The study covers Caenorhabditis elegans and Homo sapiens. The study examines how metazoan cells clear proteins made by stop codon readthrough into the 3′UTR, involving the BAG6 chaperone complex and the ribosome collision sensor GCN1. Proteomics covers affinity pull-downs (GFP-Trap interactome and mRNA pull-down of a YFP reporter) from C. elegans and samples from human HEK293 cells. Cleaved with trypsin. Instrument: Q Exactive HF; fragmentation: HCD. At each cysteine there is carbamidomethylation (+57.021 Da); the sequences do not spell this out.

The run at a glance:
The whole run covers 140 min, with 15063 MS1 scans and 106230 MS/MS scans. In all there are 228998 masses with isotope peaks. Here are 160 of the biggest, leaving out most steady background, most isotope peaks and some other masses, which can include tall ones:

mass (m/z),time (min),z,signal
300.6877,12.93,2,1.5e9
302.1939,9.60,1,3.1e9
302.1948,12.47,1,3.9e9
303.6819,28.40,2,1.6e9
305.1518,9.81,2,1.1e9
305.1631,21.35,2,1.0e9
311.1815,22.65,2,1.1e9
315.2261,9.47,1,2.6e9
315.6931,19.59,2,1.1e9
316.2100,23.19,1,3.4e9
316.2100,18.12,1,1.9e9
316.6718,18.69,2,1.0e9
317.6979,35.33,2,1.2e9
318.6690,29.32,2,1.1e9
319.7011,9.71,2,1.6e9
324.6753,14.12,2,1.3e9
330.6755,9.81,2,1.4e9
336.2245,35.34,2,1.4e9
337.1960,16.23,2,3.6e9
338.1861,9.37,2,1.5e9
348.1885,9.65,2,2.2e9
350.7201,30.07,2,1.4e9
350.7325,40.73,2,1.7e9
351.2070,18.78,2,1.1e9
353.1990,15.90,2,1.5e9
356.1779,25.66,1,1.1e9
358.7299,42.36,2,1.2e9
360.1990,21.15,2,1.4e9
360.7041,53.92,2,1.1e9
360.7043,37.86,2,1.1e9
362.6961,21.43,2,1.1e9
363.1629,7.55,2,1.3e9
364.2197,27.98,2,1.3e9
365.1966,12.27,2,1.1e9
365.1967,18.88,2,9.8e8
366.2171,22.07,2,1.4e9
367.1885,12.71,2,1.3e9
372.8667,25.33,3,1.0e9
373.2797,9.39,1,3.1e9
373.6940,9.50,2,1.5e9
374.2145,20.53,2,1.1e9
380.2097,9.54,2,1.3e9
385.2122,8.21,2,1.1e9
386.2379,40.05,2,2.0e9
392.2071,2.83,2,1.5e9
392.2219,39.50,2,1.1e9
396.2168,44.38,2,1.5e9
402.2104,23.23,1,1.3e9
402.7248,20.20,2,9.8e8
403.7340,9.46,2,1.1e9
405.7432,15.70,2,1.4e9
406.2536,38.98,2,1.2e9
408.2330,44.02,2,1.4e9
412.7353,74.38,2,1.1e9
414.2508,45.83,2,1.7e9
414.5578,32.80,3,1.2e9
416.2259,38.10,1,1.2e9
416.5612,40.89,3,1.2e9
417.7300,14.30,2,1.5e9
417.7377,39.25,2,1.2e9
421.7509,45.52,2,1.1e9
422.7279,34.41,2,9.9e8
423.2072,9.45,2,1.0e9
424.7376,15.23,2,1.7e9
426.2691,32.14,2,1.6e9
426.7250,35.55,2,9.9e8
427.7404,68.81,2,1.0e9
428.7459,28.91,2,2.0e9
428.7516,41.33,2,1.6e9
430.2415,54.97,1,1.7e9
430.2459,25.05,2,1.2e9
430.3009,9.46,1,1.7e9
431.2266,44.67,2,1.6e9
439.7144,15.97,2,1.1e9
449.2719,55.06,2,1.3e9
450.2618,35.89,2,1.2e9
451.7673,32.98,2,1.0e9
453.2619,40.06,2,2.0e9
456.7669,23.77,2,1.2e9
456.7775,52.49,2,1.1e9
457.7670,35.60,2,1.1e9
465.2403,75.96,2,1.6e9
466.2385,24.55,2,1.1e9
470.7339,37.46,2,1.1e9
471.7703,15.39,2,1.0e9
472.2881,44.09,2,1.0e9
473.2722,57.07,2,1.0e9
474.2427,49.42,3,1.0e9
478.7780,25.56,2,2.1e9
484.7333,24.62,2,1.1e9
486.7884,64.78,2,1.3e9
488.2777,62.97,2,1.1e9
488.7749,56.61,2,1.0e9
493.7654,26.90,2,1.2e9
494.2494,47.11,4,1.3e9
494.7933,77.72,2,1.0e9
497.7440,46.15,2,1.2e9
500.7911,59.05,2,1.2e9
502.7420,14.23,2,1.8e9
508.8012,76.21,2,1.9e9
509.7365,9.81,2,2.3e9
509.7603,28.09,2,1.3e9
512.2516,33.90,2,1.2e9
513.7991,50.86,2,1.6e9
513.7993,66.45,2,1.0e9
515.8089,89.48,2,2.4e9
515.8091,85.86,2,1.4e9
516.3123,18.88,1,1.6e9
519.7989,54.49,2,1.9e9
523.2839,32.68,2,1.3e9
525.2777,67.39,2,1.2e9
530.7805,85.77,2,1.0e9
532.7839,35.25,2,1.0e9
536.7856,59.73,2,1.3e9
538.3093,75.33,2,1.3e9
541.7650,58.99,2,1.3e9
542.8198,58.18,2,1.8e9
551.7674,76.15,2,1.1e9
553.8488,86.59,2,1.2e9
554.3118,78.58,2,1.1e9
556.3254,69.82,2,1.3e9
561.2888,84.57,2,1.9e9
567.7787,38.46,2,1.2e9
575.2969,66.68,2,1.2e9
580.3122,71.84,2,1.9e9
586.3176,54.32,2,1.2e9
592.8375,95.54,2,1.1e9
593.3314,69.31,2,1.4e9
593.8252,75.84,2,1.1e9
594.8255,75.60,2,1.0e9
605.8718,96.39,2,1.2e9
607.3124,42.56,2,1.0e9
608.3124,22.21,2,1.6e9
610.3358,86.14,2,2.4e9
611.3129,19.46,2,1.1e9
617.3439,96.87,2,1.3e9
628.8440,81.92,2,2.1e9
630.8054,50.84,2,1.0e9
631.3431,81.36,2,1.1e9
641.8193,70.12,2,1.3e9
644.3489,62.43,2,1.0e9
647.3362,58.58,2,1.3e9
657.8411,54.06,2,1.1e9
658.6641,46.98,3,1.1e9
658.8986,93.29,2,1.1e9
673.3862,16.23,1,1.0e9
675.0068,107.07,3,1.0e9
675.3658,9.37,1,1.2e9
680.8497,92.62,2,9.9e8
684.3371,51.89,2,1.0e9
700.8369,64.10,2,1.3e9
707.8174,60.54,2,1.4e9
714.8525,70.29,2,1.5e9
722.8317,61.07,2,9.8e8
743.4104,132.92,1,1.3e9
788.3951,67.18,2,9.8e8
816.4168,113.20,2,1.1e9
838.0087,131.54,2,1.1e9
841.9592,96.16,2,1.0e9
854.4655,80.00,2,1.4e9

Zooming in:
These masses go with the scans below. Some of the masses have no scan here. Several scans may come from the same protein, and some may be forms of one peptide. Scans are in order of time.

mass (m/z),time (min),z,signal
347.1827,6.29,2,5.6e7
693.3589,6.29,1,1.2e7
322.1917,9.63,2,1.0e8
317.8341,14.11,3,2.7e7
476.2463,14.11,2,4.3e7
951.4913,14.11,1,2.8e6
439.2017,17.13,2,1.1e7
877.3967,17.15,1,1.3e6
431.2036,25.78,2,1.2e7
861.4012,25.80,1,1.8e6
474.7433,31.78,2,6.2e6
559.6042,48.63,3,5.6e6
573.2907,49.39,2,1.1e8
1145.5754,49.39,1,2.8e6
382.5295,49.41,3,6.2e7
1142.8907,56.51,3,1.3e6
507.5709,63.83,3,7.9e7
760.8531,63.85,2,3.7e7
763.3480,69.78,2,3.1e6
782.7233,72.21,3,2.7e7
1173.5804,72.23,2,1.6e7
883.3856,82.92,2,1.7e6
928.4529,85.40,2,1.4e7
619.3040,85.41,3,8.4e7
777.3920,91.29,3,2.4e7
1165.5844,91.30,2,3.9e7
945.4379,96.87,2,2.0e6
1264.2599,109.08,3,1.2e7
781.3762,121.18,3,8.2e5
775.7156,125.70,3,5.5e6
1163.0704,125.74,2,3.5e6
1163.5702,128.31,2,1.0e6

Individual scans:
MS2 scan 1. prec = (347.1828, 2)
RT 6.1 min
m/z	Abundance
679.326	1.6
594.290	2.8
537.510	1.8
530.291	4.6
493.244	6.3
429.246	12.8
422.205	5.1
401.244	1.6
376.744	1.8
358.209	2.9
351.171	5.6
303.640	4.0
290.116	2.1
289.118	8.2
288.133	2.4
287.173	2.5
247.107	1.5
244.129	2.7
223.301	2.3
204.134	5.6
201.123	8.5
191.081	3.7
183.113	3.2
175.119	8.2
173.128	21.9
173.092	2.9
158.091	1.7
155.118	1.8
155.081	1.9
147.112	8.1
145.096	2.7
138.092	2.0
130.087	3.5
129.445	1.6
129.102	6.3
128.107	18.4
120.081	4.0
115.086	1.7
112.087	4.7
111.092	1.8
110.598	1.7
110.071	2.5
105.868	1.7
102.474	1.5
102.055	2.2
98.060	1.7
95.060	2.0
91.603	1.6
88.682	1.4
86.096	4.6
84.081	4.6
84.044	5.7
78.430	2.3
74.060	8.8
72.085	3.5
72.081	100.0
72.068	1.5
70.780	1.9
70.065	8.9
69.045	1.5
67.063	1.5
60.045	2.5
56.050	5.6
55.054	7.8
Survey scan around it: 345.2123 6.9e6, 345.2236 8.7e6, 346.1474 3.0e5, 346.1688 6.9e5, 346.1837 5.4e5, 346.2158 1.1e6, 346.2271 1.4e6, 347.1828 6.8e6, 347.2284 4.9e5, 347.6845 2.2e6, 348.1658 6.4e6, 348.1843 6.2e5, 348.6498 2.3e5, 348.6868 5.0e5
Suggested sequence: VTAAM(ox)GK, 0.99
From: Large ribosomal subunit protein eL27 (RPL27, P61353, Homo sapiens)
Matched peaks: 72.081 Imm-V | 74.060 Imm-T | 84.081 Imm-K-NH3 | 129.102 y1-H2O | 130.087 y1-NH3 | 145.096 int. TA-CO | 147.112 y1 | 155.081 int. TA-H2O | 173.092 int. TA | 173.128 a2 | 183.113 b2-H2O | 201.123 b2 | 204.134 y2 | 244.129 int. TAA | 287.173 y3-CH4SO | 290.116 int. AAM(ox) | 351.171 y3 | 358.209 y4-CH4SO | 422.205 y4 | 429.246 y5-CH4SO | 493.244 y5 | 530.291 y6-CH4SO | 594.290 y6

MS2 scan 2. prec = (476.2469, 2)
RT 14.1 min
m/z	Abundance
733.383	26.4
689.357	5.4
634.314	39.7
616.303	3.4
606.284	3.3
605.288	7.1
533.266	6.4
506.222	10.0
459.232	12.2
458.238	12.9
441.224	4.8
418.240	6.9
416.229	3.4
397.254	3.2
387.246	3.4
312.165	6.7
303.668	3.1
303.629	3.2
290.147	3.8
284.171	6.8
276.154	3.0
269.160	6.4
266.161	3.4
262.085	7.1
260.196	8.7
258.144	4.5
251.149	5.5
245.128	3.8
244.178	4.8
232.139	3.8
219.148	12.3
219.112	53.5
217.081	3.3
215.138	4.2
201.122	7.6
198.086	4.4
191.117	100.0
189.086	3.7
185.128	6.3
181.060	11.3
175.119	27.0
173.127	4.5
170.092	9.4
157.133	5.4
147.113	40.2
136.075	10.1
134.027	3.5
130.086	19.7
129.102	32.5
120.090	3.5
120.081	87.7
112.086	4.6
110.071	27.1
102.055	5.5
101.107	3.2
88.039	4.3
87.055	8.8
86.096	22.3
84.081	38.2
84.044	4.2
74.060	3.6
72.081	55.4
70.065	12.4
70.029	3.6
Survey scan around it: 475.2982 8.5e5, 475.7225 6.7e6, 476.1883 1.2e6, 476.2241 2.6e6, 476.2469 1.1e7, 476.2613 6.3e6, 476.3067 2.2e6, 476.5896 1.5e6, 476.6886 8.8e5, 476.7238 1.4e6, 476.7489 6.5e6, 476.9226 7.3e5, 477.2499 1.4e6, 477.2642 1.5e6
Suggested sequence: AFVTDRDK, 0.99
From: ATPase family AAA domain-containing protein 3B (ATAD3B, Q5T9A4, Homo sapiens) (or a close relative)
Matched peaks: 72.081 Imm-V | 74.060 Imm-T | 84.081 Imm-K-NH3 | 88.039 Imm-D | 101.107 Imm-K | 112.086 Imm-R-NH3 | 120.081 Imm-F | 129.102 y1-H2O | 130.086 y1-NH3 | 147.113 y1 | 173.127 int. VT-CO | 189.086 int. TD-CO | 191.117 a2 | 201.122 int. VT | 217.081 int. TD | 219.112 b2 | 418.240 y3 | 533.266 y4 | 616.303 y5-H2O | 634.314 y5 | 733.383 y6

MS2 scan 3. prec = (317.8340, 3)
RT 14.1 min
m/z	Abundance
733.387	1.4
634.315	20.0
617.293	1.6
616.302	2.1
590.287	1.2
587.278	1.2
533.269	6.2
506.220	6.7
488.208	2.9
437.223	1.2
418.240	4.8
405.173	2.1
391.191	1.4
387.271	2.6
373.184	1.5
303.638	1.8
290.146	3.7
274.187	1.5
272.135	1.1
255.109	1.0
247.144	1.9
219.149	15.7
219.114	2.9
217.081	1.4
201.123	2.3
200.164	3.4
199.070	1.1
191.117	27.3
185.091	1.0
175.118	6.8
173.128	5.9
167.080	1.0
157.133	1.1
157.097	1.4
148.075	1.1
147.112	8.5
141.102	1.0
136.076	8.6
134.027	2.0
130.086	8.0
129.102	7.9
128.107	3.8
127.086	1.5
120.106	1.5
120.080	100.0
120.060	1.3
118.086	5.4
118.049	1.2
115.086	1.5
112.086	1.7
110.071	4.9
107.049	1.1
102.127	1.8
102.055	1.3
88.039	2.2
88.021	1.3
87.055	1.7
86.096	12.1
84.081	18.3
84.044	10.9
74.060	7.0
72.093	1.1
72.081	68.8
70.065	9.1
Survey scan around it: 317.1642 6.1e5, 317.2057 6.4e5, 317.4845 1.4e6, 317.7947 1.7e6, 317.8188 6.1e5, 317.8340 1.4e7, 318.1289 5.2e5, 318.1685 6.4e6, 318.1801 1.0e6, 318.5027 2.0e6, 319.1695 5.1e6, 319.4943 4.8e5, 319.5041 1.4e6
Same neutral mass as scan 2, in a different charge state and at about the same time. Shared peaks include scan 2's b2, y1, y3, y4, y5 and y6.
Suggested sequence: AFVTDRDK, 0.99
From: ATPase family AAA domain-containing protein 3B (ATAD3B, Q5T9A4, Homo sapiens) (or a close relative)
Matched peaks: 72.081 Imm-V | 74.060 y1++ | 84.081 Imm-K-NH3 | 88.039 Imm-D | 112.086 Imm-R-NH3 | 120.080 Imm-F | 129.102 y1-H2O | 130.086 y1-NH3 | 147.112 y1 | 173.128 int. VT-CO | 191.117 a2 | 199.070 int. TD-H2O | 201.123 int. VT | 217.081 int. TD | 219.114 b2 | 219.149 int. FV-CO | 247.144 int. FV | 272.135 int. DR | 373.184 int. TDR | 418.240 y3 | 488.208 int. TDRD | 533.269 y4 | 616.302 y5-H2O | 617.293 y5-NH3 | 634.315 y5 | 733.387 y6

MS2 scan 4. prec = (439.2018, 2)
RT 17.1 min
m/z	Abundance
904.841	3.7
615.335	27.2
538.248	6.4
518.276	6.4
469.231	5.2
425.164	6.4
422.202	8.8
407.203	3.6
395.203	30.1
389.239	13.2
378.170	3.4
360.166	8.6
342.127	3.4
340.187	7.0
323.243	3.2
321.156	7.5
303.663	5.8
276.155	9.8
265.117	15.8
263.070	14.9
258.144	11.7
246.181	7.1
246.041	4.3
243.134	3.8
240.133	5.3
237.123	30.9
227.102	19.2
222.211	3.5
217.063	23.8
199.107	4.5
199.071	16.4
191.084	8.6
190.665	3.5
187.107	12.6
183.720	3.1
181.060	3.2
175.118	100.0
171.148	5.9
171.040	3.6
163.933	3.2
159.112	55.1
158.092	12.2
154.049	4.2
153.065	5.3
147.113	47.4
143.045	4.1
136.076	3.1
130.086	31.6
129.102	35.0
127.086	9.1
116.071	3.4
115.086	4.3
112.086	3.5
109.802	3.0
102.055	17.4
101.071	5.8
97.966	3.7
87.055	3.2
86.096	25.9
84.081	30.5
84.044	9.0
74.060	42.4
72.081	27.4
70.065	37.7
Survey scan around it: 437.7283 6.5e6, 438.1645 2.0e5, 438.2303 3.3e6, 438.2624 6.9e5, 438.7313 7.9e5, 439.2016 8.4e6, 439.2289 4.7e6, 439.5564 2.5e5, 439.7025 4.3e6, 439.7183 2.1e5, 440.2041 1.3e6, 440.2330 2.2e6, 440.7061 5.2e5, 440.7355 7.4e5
Suggested sequence: M(ox)DPELEK, 0.99
From: Cytochrome c oxidase assembly protein COX16 homolog, mitochondrial (COX16, Q9P0S2, Homo sapiens)
Matched peaks: 70.065 Imm-P | 84.044 Imm-E-H2O | 84.081 Imm-K-NH3 | 86.096 Imm-L/I | 102.055 Imm-E | 129.102 y1-H2O | 130.086 y1-NH3 | 147.113 y1 | 199.071 b2-CH4SO | 258.144 y2-H2O | 263.070 b2 | 276.155 y2 | 340.187 int. PEL | 342.127 int. DPE | 389.239 y3 | 407.203 precursor-CH4SO++ | 425.164 b4-CH4SO | 469.231 int. PELE | 518.276 y4 | 538.248 b5-CH4SO | 615.335 y5

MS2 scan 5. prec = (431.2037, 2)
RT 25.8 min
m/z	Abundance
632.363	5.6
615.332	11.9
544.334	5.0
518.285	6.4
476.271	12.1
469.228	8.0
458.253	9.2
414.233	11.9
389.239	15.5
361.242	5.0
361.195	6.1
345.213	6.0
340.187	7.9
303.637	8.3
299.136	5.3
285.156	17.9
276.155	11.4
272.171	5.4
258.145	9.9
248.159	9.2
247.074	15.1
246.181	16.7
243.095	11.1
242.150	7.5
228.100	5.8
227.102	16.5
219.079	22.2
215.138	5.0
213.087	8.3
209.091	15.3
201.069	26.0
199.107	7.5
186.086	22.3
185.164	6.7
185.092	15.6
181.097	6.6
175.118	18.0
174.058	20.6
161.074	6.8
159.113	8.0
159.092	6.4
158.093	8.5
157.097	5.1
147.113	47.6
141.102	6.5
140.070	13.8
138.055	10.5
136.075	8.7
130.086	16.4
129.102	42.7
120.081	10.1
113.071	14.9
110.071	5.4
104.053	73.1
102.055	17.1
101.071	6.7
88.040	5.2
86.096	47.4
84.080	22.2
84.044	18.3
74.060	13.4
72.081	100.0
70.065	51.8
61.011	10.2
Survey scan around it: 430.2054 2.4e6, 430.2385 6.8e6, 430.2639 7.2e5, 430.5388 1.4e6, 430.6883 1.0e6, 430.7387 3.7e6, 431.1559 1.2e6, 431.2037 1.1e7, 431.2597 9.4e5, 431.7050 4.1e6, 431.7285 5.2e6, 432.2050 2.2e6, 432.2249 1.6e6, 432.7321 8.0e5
Compared with scan 4, the neutral mass is about 16.00 Da lighter. Shared peaks include that scan's y1, y2, y3, y4 and y5. Moved by the same mass: that scan's b2 to 247.074.
Suggested sequence: MDPELEK, 0.98
From: Cytochrome c oxidase assembly protein COX16 homolog, mitochondrial (COX16, Q9P0S2, Homo sapiens)
Matched peaks: 70.065 Imm-P | 84.044 Imm-E-H2O | 84.080 Imm-K-NH3 | 86.096 Imm-L/I | 88.040 Imm-D | 102.055 Imm-E | 104.053 Imm-M | 129.102 y1-H2O | 130.086 y1-NH3 | 147.113 y1 | 219.079 a2 | 247.074 b2 | 258.145 y2-H2O | 276.155 y2 | 340.187 int. PEL | 389.239 y3 | 469.228 int. PELE | 518.285 y4 | 615.332 y5

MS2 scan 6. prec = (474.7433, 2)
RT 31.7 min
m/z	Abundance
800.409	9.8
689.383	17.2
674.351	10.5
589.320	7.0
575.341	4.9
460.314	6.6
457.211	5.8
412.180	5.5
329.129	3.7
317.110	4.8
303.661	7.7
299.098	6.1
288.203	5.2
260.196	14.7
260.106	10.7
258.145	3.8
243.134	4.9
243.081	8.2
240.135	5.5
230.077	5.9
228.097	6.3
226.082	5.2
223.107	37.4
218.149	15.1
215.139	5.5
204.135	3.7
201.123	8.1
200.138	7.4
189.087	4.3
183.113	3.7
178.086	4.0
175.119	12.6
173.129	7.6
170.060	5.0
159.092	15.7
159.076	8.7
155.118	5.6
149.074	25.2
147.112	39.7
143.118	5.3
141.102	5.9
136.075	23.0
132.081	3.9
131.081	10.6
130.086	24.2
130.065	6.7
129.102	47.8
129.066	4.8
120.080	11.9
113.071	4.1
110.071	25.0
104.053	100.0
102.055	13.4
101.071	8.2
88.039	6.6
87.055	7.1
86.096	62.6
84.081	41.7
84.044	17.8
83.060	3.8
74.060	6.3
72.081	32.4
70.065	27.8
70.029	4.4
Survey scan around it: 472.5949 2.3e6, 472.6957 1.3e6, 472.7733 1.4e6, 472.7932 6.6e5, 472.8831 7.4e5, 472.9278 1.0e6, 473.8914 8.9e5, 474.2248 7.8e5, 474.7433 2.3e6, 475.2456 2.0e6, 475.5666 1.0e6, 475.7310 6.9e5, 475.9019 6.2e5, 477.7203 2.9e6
Suggested sequence: MQNDSILK, 0.99
From: Torsin-1A-interacting protein 1 (TOR1AIP1, Q5JTV8, Homo sapiens)
Matched peaks: 84.044 Imm-Q-NH3 | 84.081 Imm-K-NH3 | 86.096 Imm-L/I | 87.055 Imm-N | 88.039 Imm-D | 101.071 Imm-Q | 104.053 Imm-M | 129.102 y1-H2O | 130.086 y1-NH3 | 147.112 y1 | 243.081 b2-NH3 | 260.106 b2 | 260.196 y2 | 299.098 int. NDS-H2O | 317.110 int. NDS | 460.314 y4 | 575.341 y5 | 689.383 y6 | 800.409 y7-NH3

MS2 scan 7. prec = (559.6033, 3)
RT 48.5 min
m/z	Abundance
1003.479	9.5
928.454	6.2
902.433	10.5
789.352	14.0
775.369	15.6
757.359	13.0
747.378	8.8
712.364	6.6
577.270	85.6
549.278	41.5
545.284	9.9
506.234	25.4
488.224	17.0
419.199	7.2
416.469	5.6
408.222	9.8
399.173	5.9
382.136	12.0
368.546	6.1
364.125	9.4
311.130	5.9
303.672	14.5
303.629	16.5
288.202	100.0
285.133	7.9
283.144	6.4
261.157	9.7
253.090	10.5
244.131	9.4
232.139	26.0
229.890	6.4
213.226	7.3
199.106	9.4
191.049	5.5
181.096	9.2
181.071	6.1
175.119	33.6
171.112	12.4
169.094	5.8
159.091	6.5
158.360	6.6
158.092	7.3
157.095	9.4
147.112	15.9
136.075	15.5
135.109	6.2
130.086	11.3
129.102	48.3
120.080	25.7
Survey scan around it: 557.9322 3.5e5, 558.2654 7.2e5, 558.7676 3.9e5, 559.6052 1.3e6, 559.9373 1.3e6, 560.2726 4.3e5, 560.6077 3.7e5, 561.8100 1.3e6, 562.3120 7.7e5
Suggested sequence: RDFSAPTLEDHFNK, 0.99
From: Microfibrillar-associated protein 1 (MFAP1, P55081, Homo sapiens)
Matched peaks: 120.080 Imm-F | 129.102 y1-H2O | 130.086 y1-NH3 | 147.112 y1 | 244.131 y2-NH3 | 261.157 y2 | 364.125 int. EDH-H2O | 382.136 int. EDH | 399.173 int. HFN | 408.222 y3 | 419.199 b3 | 488.224 b4-H2O | 506.234 b4 | 545.284 y4 | 549.278 a5 | 577.270 b5 | 747.378 a7 | 757.359 b7-H2O | 775.369 b7 | 789.352 y6 | 902.433 y7 | 1003.479 y8

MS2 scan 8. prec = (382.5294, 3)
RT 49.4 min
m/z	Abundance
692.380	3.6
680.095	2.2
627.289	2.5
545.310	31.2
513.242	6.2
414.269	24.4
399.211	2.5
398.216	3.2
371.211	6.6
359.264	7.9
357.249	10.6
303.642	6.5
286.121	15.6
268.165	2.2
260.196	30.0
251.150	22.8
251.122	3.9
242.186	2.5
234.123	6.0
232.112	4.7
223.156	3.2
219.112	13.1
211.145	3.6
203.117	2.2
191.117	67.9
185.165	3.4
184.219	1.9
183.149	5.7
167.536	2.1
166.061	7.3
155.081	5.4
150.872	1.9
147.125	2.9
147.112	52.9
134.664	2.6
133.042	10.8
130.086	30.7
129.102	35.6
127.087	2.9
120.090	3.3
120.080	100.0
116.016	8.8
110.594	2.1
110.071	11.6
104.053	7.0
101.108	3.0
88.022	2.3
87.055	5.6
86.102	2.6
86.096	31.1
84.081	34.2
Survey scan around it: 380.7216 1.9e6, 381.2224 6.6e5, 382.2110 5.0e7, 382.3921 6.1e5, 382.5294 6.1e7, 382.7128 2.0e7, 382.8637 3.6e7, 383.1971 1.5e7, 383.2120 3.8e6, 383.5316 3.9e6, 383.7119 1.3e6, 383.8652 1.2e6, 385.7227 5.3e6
Suggested sequence: LHFDNCVLK, 0.99
From: ATPase family AAA domain-containing protein 3B (ATAD3B, Q5T9A4, Homo sapiens)
Matched peaks: 84.081 Imm-K-NH3 | 86.096 Imm-L/I | 87.055 Imm-N | 101.108 Imm-K | 110.071 Imm-H | 120.080 Imm-F | 129.102 y1-H2O | 130.086 y1-NH3 | 133.042 Imm-C(cam) | 147.112 y1 | 223.156 a2 | 242.186 y2-H2O | 251.150 b2 | 260.196 y2 | 359.264 y3 | 398.216 b3 | 513.242 b4 | 627.289 b5

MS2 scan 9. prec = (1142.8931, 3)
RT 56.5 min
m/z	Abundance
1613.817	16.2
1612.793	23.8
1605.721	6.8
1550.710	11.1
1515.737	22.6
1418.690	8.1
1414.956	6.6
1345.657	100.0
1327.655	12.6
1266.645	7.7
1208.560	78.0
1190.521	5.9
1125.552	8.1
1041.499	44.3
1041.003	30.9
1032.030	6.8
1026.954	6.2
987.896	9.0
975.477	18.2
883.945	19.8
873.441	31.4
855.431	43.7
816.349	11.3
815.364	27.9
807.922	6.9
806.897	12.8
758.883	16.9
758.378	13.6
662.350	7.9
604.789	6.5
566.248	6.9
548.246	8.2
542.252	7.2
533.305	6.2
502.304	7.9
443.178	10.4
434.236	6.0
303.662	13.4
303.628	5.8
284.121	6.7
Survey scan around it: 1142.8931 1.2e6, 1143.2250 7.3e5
Suggested sequence: MSWLFGVN(deam)KGPKGEGAGPPPPLPPAQPGAEGGGDR, 0.50; or MSWLFGVNKGPKGEGAGPPPPLPPAQPGAEGGGDR with an M+1 precursor, 0.10
The 1 Da shift has two readings: isotope or deamidation.
From: ATPase family AAA domain-containing protein 3B (ATAD3B, Q5T9A4, Homo sapiens), if the peptide is right
Matched peaks, assuming the first: 502.304 int. PPPPL | 604.789 y13++ | 758.378 y16++ | 758.883 y16++ iso1 | 806.897 y17++ | 815.364 y9 | 855.431 y18++ | 883.945 y19++ | 1041.003 y23++ | 1041.499 y23++ iso1 | 1208.560 y13 | 1418.690 y15 | 1515.737 y16 | 1612.793 y17

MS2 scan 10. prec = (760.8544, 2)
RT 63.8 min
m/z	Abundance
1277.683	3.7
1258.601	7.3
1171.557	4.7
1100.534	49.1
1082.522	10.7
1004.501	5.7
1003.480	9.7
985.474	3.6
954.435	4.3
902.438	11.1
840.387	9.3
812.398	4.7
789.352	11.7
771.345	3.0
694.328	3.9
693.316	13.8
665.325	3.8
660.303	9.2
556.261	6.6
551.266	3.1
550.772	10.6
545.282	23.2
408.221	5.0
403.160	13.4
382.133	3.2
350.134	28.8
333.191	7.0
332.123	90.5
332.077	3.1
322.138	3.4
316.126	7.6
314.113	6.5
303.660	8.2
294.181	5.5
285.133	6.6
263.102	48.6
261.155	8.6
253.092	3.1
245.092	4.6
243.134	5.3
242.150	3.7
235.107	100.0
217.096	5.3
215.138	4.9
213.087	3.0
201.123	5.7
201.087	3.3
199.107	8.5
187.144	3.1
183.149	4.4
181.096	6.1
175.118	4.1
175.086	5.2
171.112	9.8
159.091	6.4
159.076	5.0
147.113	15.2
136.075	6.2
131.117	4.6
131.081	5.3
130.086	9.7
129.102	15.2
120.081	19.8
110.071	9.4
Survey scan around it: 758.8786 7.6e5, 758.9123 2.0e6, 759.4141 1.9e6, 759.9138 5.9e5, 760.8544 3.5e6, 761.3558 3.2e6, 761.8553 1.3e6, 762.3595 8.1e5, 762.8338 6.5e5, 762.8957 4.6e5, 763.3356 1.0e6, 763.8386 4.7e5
Relative to scan 7, the neutral mass is about 156.09 Da lighter. Shared peaks include that scan's y1, y2, y3, y4, y6, y7 and y8. Shifted by that mass: that scan's b3 to 263.102 (b2 here), b4 to 350.134 (b3 here).
Suggested sequence: DFSAPTLEDHFNK, 0.99
From: Microfibrillar-associated protein 1 (MFAP1, P55081, Homo sapiens)
Matched peaks: 110.071 Imm-H | 120.081 Imm-F | 129.102 y1-H2O | 130.086 y1-NH3 | 131.081 int. SA-CO | 147.113 y1 | 159.076 int. SA | 171.112 int. PT-CO | 181.096 int. PT-H2O | 187.144 int. TL-CO | 199.107 int. PT | 215.138 int. TL | 235.107 a2 | 243.134 int. LE | 245.092 b2-H2O | 253.092 int. DH | 261.155 y2 | 263.102 b2 | 285.133 int. HF | 322.138 a3 | 332.123 b3-H2O | 350.134 b3 | 382.133 int. EDH | 403.160 b4-H2O | 408.221 y3 | 545.282 y4 | 550.772 y9++ | 556.261 int. PTLED | 660.303 y5 | 693.316 int. PTLEDH | 694.328 y12-H2O++ | 771.345 y6-H2O | 789.352 y6 | 902.438 y7 | 985.474 y8-H2O | 1003.480 y8 | 1082.522 y9-H2O | 1100.534 y9 | 1258.601 y11

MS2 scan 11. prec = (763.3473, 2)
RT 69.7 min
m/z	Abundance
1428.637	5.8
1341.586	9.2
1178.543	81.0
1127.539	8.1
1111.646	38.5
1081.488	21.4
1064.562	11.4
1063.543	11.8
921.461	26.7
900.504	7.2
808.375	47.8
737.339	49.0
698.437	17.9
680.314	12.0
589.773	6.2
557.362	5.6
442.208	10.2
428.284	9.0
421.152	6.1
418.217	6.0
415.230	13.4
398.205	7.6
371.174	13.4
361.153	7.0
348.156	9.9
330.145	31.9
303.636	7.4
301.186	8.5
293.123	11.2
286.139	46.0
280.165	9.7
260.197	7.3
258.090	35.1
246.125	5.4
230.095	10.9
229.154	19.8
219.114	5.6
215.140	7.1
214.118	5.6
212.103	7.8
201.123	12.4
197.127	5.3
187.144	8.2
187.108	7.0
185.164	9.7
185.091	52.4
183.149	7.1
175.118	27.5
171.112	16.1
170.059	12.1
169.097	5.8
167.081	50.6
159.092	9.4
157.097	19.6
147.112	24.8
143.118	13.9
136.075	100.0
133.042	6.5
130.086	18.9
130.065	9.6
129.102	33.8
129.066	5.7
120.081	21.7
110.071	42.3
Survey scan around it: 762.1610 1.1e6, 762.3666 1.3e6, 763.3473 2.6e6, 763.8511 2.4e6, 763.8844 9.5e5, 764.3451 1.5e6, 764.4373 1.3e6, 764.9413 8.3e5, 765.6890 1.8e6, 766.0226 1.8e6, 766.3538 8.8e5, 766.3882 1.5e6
Suggested sequence: PSYPCLAGPCTFR, 0.99
From: ATPase family AAA domain-containing protein 3B (ATAD3B, Q5T9A4, Homo sapiens)
Matched peaks: 120.081 Imm-F | 129.066 int. AG | 133.042 Imm-C(cam) | 136.075 Imm-Y | 157.097 a2 | 167.081 b2-H2O | 175.118 y1 | 185.091 b2 | 230.095 int. PC-CO | 258.090 int. PC | 330.145 b3-H2O | 348.156 b3 | 371.174 int. PCL | 421.152 int. YPC | 442.208 int. PCLA | 589.773 y10++ | 680.314 y5 | 737.339 y6 | 808.375 y7 | 921.461 y8 | 1081.488 y9 | 1178.543 y10 | 1341.586 y11 | 1428.637 y12

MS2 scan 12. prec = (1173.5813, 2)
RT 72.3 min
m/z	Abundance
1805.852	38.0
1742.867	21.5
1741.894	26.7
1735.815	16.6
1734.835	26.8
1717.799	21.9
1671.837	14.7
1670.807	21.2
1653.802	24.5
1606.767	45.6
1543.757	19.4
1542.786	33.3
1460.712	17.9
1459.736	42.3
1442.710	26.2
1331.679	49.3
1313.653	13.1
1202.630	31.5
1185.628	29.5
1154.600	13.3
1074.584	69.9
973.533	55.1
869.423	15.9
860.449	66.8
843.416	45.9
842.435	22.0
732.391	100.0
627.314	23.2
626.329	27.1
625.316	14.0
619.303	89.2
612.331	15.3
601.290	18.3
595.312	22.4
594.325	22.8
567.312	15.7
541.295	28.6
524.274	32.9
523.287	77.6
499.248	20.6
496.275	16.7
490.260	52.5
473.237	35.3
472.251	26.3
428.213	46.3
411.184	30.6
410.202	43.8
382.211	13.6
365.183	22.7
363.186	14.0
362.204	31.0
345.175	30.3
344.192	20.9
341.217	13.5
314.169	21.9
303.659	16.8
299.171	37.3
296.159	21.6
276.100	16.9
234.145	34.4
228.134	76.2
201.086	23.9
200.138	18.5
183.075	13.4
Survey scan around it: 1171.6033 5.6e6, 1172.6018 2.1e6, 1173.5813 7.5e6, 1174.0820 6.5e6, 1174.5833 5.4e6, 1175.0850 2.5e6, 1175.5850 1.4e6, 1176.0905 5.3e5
Suggested sequence: EALNLAQM(ox)QEQTLQLEQQSK, 0.99
From: ATPase family AAA domain-containing protein 3B (ATAD3B, Q5T9A4, Homo sapiens)
Matched peaks: 183.075 b2-H2O | 200.138 int. LN-CO | 201.086 b2 | 228.134 int. LN | 234.145 y2 | 276.100 int. QM(ox) | 296.159 b3-H2O | 299.171 int. ALN | 314.169 b3 | 341.217 int. LNL | 344.192 y3-H2O | 345.175 y3-NH3 | 362.204 y3 | 410.202 b4-H2O | 411.184 b4-NH3 | 428.213 b4 | 472.251 y4-H2O | 473.237 y4-NH3 | 490.260 y4 | 499.248 int. QLEQ | 523.287 b5-H2O | 524.274 b5-NH3 | 541.295 b5 | 594.325 b6-H2O | 595.312 b6-NH3 | 601.290 y5-H2O | 612.331 b6 | 619.303 y5 | 732.391 y6 | 842.435 y7-H2O | 843.416 y7-NH3 | 860.449 y7 | 869.423 b8-H2O | 973.533 y8 | 1074.584 y9 | 1185.628 y10-NH3 | 1202.630 y10 | 1313.653 y11-H2O | 1331.679 y11 | 1442.710 y12-NH3 | 1459.736 y12 | 1606.767 y13 | 1717.799 y14-NH3 | 1734.835 y14 | 1805.852 y15

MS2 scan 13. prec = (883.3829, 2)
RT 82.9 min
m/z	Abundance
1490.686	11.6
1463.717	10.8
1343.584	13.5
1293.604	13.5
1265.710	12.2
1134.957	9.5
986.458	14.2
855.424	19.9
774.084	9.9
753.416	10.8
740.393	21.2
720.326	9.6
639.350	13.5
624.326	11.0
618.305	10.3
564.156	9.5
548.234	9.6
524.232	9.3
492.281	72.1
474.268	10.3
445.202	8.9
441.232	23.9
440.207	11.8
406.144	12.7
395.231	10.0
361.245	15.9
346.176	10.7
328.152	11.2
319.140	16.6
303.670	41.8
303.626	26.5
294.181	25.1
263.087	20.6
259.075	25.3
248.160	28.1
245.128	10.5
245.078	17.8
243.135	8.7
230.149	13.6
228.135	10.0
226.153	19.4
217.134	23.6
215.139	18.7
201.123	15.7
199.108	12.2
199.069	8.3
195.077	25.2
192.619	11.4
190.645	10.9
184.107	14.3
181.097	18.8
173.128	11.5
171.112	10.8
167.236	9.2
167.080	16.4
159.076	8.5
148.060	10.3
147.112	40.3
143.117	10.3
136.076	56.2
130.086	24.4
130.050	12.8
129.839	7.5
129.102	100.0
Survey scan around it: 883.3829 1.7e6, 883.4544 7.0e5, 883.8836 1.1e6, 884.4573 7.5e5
Suggested sequence: QM(ox)FGNADMN(deam)TFPTFK, 0.98
From: ATP synthase peripheral stalk subunit F6, mitochondrial (ATP5PF, P18859, Homo sapiens)
Matched peaks: 129.102 y1-H2O | 130.086 y1-NH3 | 147.112 y1 | 259.075 b2-NH3 | 294.181 y2 | 319.140 int. FGN | 346.176 int. TFP | 395.231 y3 | 406.144 b3-NH3 | 474.268 y4-H2O | 492.281 y4 | 639.350 y5 | 740.393 y6 | 855.424 y7 | 986.458 y8 | 1343.584 y12 | 1490.686 y13

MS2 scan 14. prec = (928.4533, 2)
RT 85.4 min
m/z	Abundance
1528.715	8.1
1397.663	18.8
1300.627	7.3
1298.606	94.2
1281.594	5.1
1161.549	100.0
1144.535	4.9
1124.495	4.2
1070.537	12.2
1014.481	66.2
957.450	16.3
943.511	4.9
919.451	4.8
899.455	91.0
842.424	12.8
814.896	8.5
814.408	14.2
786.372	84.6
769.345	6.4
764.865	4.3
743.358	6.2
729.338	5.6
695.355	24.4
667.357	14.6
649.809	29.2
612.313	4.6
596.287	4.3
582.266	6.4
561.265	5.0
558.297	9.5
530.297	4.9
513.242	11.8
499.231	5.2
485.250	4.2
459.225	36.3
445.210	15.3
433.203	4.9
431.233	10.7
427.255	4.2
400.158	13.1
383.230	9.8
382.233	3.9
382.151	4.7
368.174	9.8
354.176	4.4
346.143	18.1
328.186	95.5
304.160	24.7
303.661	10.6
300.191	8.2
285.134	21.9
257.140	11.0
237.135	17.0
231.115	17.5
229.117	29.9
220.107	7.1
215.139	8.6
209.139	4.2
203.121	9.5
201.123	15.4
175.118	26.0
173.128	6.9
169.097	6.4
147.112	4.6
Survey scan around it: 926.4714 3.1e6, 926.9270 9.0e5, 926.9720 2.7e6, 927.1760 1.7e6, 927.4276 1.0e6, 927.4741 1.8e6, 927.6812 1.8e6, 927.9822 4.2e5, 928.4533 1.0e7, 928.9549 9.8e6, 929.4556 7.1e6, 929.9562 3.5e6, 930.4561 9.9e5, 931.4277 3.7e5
Suggested sequence: IDVMVHFDLPQQEER, 0.99
From: ATPase family AAA domain-containing protein 3B (ATAD3B, Q5T9A4, Homo sapiens)
Matched peaks: 175.118 y1 | 201.123 a2 | 203.121 int. VM-CO | 209.139 int. VH-CO | 229.117 b2 | 231.115 int. VM | 237.135 int. VH | 257.140 int. HF-CO | 285.134 int. HF | 300.191 a3 | 304.160 y2 | 328.186 b3 | 346.143 int. DVM | 354.176 int. PQQ | 368.174 int. MVH | 400.158 int. HFD | 431.233 a4 | 433.203 y3 | 445.210 int. DVMV | 459.225 b4 | 499.231 y8-NH3++ | 513.242 int. HFDL | 530.297 a5 | 558.297 b5 | 561.265 y4 | 649.809 y10++ | 667.357 a6 | 695.355 b6 | 764.865 y12++ | 769.345 y6-NH3 | 786.372 y6 | 842.424 b7 | 899.455 y7 | 919.451 precursor-H2O++ | 957.450 b8 | 1014.481 y8 | 1070.537 b9 | 1144.535 y9-NH3 | 1161.549 y9 | 1281.594 y10-NH3 | 1298.606 y10 | 1397.663 y11 | 1528.715 y12

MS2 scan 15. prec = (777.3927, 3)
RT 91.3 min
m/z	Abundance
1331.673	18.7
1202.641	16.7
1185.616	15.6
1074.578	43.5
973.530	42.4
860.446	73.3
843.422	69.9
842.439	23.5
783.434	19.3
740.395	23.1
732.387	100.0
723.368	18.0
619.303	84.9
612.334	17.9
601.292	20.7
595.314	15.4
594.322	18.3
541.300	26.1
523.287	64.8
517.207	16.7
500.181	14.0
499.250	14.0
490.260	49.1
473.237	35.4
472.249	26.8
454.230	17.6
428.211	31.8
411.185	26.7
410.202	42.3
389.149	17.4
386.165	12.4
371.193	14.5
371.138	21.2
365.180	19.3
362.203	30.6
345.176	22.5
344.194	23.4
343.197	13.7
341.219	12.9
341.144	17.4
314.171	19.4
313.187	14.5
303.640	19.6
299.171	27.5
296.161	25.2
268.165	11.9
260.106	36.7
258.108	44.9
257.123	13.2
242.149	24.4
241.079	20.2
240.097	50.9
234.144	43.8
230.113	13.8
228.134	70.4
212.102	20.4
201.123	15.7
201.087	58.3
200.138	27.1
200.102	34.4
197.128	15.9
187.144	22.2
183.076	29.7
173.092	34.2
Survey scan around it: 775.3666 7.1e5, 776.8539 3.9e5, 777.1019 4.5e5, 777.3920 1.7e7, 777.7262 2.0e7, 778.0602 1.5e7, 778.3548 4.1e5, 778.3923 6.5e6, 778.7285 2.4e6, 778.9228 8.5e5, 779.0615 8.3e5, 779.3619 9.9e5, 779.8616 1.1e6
Compared with scan 12, this peptide measures about 15.99 Da lighter. The peaks in common include scan 12's y4, y5, y6, y7, y8, y9, y10 and y11.
Suggested sequence: EALNLAQMQEQTLQLEQQSK, 0.99
From: ATPase family AAA domain-containing protein 3B (ATAD3B, Q5T9A4, Homo sapiens)
Matched peaks: 173.092 a2 | 183.076 b2-H2O | 200.102 int. AQ | 200.138 int. LN-CO | 201.087 b2 | 212.102 int. QT-H2O | 228.134 int. LN | 230.113 int. QT | 234.144 y2 | 240.097 int. QE-H2O | 242.149 int. LQ | 257.123 int. QQ | 258.108 int. QE | 260.106 int. QM | 296.161 b3-H2O | 299.171 int. ALN | 313.187 int. LAQ | 314.171 b3 | 341.219 int. LNL | 343.197 int. QTL | 344.194 y3-H2O | 345.176 y3-NH3 | 362.203 y3 | 371.138 int. MQE-H2O | 371.193 int. QLE | 386.165 int. QEQ | 389.149 int. MQE | 410.202 b4-H2O | 411.185 b4-NH3 | 428.211 b4 | 472.249 y4-H2O | 473.237 y4-NH3 | 490.260 y4 | 499.250 int. QLEQ | 517.207 int. QMQE | 523.287 b5-H2O | 541.300 b5 | 594.322 b6-H2O | 601.292 y5-H2O | 612.334 b6 | 619.303 y5 | 723.368 b7-NH3 | 732.387 y6 | 740.395 b7 | 842.439 y7-H2O | 843.422 y7-NH3 | 860.446 y7 | 973.530 y8 | 1074.578 y9 | 1185.616 y10-NH3 | 1202.641 y10 | 1331.673 y11

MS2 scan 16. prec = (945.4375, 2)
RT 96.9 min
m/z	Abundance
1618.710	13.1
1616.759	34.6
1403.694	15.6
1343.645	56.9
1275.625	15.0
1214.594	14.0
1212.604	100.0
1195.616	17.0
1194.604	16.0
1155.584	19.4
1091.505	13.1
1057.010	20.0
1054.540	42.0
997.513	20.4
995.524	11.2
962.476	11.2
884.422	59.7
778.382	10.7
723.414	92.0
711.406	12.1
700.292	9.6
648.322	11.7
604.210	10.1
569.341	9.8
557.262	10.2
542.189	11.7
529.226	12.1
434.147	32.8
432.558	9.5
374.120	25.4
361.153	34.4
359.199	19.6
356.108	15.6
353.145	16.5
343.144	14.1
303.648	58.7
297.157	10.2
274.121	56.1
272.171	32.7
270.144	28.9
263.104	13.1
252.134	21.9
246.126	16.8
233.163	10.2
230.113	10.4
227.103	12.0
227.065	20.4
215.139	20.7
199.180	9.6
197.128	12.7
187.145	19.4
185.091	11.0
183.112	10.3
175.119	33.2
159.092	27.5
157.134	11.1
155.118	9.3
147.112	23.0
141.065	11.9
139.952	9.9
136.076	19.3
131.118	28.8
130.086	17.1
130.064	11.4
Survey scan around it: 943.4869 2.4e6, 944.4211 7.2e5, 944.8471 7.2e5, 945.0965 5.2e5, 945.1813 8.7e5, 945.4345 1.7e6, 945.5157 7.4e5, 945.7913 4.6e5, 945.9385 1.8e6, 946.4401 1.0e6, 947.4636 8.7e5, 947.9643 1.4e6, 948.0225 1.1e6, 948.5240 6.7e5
Suggested sequence: not identified

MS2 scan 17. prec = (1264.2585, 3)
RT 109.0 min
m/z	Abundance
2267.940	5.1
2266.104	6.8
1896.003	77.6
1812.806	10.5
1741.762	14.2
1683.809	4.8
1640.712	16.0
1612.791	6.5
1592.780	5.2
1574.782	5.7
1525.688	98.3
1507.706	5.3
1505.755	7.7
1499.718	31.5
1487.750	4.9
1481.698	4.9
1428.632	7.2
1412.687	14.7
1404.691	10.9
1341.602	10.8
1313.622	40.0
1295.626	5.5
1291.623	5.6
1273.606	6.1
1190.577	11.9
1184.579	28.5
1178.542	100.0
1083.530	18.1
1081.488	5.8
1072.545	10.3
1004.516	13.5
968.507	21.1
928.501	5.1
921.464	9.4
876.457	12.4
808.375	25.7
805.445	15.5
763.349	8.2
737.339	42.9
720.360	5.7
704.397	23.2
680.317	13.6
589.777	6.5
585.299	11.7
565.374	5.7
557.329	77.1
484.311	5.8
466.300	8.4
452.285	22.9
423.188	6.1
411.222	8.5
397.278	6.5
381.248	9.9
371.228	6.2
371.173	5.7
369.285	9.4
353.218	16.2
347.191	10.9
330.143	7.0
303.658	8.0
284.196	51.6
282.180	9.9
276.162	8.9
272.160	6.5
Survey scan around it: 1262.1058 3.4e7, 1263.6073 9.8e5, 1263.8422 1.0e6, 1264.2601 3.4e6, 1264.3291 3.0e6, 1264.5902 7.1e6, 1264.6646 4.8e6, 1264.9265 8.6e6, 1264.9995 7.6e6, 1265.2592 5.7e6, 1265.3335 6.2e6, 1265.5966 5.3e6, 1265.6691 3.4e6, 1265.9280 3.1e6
Compared with scan 11, this peptide measures about 2265.07 Da heavier. The peaks in common include scan 11's y6, y7, y8, y9, y10, y10++, y11 and y12.
Suggested sequence: GVEHPLSGVQGETLTSWSLATDPSYPCLAGPCTFR, 0.99
From: ATPase family AAA domain-containing protein 3B (ATAD3B, Q5T9A4, Homo sapiens)
Matched peaks: 272.160 int. SLA | 371.173 int. PCL | 589.777 y10++ | 680.317 y5 | 720.360 b7 | 737.339 y6 | 763.349 y13++ | 808.375 y7 | 876.457 b9 | 921.464 y8 | 1004.516 b10 | 1081.488 y9 | 1178.542 y10 | 1190.577 b12 | 1273.606 b13-H2O | 1291.623 b13 | 1341.602 y11 | 1404.691 b14 | 1428.632 y12 | 1487.750 b15-H2O | 1505.755 b15 | 1507.706 y27++ | 1525.688 y13 | 1574.782 b16-H2O | 1592.780 b16 | 1640.712 y14 | 1741.762 y15 | 1812.806 y16 | 2266.104 b22

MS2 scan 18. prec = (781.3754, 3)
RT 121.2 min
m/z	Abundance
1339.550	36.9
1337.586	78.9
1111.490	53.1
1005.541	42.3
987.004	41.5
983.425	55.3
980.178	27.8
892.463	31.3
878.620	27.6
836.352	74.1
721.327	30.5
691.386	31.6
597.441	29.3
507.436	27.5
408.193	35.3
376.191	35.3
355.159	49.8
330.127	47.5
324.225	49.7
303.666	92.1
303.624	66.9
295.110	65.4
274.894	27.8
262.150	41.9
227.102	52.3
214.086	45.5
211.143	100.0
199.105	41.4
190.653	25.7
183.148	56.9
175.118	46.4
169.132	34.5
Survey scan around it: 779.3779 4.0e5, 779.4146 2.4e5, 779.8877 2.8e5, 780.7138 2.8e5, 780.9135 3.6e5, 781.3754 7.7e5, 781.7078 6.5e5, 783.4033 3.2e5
Suggested sequence: FM(ox)LVLASNLPEQFDCAIN(deam)SR, 0.75
From: ATPase family AAA domain-containing protein 3B (ATAD3B, Q5T9A4, Homo sapiens), if the peptide is right
Matched peaks: 175.118 y1 | 262.150 y2 | 295.110 b2 | 355.159 int. PEQ | 408.193 b3 | 691.386 b6 | 721.327 y6 | 836.352 y7 | 892.463 b8 | 983.425 y8 | 1005.541 b9 | 1111.490 y9 | 1337.586 y11

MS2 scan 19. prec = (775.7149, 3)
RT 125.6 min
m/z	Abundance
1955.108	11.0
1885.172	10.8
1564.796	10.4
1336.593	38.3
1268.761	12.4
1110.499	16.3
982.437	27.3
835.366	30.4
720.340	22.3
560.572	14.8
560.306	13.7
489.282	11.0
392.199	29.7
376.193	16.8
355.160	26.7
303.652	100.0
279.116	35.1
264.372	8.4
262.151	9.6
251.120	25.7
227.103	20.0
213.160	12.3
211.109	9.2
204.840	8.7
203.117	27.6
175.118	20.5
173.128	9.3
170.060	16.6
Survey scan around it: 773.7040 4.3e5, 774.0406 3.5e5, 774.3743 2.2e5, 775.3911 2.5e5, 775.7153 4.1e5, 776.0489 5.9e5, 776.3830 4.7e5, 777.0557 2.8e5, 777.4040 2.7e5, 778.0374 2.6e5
Suggested sequence: FMLVLASNLPEQFDCAINSR, 0.99
From: ATPase family AAA domain-containing protein 3B (ATAD3B, Q5T9A4, Homo sapiens)
Matched peaks: 175.118 y1 | 213.160 int. LV | 227.103 int. PE | 251.120 a2 | 262.151 y2 | 279.116 b2 | 355.160 int. PEQ | 376.193 y3 | 392.199 b3 | 489.282 y4 | 720.340 y6 | 835.366 y7 | 982.437 y8 | 1110.499 y9 | 1336.593 y11

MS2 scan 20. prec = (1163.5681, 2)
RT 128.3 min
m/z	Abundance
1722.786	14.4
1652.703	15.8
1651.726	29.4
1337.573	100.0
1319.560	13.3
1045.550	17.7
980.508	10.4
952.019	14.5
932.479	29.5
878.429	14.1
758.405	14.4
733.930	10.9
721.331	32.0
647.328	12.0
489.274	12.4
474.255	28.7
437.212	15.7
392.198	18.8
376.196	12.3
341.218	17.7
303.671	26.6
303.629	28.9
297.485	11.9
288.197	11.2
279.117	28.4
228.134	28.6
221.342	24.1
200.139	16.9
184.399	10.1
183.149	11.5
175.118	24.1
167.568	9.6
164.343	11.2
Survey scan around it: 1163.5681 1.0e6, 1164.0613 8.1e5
Suggested sequence: FMLVLASNLPEQ(deam)FDCAINSR, 0.40; or FMLVLASNLPEQFDCAIN(deam)SR, 0.10
Too few site-determining ions to place the modification firmly.
From: ATPase family AAA domain-containing protein 3B (ATAD3B, Q5T9A4, Homo sapiens), if the peptide is right
Matched peaks, assuming the first: 175.118 y1 | 279.117 b2 | 376.196 y3 | 392.198 b3 | 489.274 y4 | 1319.560 y11-H2O | 1337.573 y11 | 1651.726 y14 | 1722.786 y15

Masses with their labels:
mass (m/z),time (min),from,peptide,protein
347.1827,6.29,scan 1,VTAAM(ox)GK,RPL27
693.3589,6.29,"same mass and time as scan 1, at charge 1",VTAAM(ox)GK,RPL27
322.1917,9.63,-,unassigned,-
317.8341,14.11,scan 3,AFVTDRDK,ATAD3B (or a close relative)
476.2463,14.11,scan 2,AFVTDRDK,ATAD3B (or a close relative)
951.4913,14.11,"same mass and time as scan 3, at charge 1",AFVTDRDK,ATAD3B (or a close relative)
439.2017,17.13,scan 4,M(ox)DPELEK,COX16
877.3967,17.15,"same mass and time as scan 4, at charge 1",M(ox)DPELEK,COX16
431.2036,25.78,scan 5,MDPELEK,COX16
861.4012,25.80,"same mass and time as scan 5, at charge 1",MDPELEK,COX16
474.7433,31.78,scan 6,MQNDSILK,TOR1AIP1
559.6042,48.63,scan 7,RDFSAPTLEDHFNK,MFAP1
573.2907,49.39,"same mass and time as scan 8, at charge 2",LHFDNCVLK,ATAD3B
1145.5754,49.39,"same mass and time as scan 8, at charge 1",LHFDNCVLK,ATAD3B
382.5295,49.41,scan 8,LHFDNCVLK,ATAD3B
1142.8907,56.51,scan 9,MSWLFGVN(deam)KGPKGEGAGPPPPLPPAQPGAEGGGDR (only a guess),"ATAD3B, if the peptide is right"
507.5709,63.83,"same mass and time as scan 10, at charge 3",DFSAPTLEDHFNK,MFAP1
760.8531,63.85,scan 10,DFSAPTLEDHFNK,MFAP1
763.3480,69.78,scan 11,PSYPCLAGPCTFR,ATAD3B
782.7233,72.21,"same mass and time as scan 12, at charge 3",EALNLAQM(ox)QEQTLQLEQQSK,ATAD3B
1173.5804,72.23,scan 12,EALNLAQM(ox)QEQTLQLEQQSK,ATAD3B
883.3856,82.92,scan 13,QM(ox)FGNADMN(deam)TFPTFK,ATP5PF
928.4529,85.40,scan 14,IDVMVHFDLPQQEER,ATAD3B
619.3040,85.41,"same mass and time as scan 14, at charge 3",IDVMVHFDLPQQEER,ATAD3B
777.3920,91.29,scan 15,EALNLAQMQEQTLQLEQQSK,ATAD3B
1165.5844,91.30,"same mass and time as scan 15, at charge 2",EALNLAQMQEQTLQLEQQSK,ATAD3B
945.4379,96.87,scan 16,unassigned,-
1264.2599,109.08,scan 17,GVEHPLSGVQGETLTSWSLATDPSYPCLAGPCTFR,ATAD3B
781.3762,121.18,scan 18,FM(ox)LVLASNLPEQFDCAIN(deam)SR (uncertain),"ATAD3B, if the peptide is right"
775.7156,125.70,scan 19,FMLVLASNLPEQFDCAINSR,ATAD3B
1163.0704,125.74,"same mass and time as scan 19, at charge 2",FMLVLASNLPEQFDCAINSR,ATAD3B
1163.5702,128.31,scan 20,FMLVLASNLPEQ(deam)FDCAINSR (only a guess),"ATAD3B, if the peptide is right"

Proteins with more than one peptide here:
- Scans 2, 3, 8, 11, 12, 14, 15, 17 and 19: 7 peptides of ATPase family AAA domain-containing protein 3B (ATAD3B, Q5T9A4, Homo sapiens). These scans cover residues 73-92, 239-246, 447-481, 487-495 and 580-614 of its 648 residues. 1 of the peptides could also come from a close relative. Scans 9, 18 and 20 may belong here too.
- Scans 7 and 10: 2 peptides of Microfibrillar-associated protein 1 (MFAP1, P55081, Homo sapiens). These scans cover residues 358-371 of its 439 residues.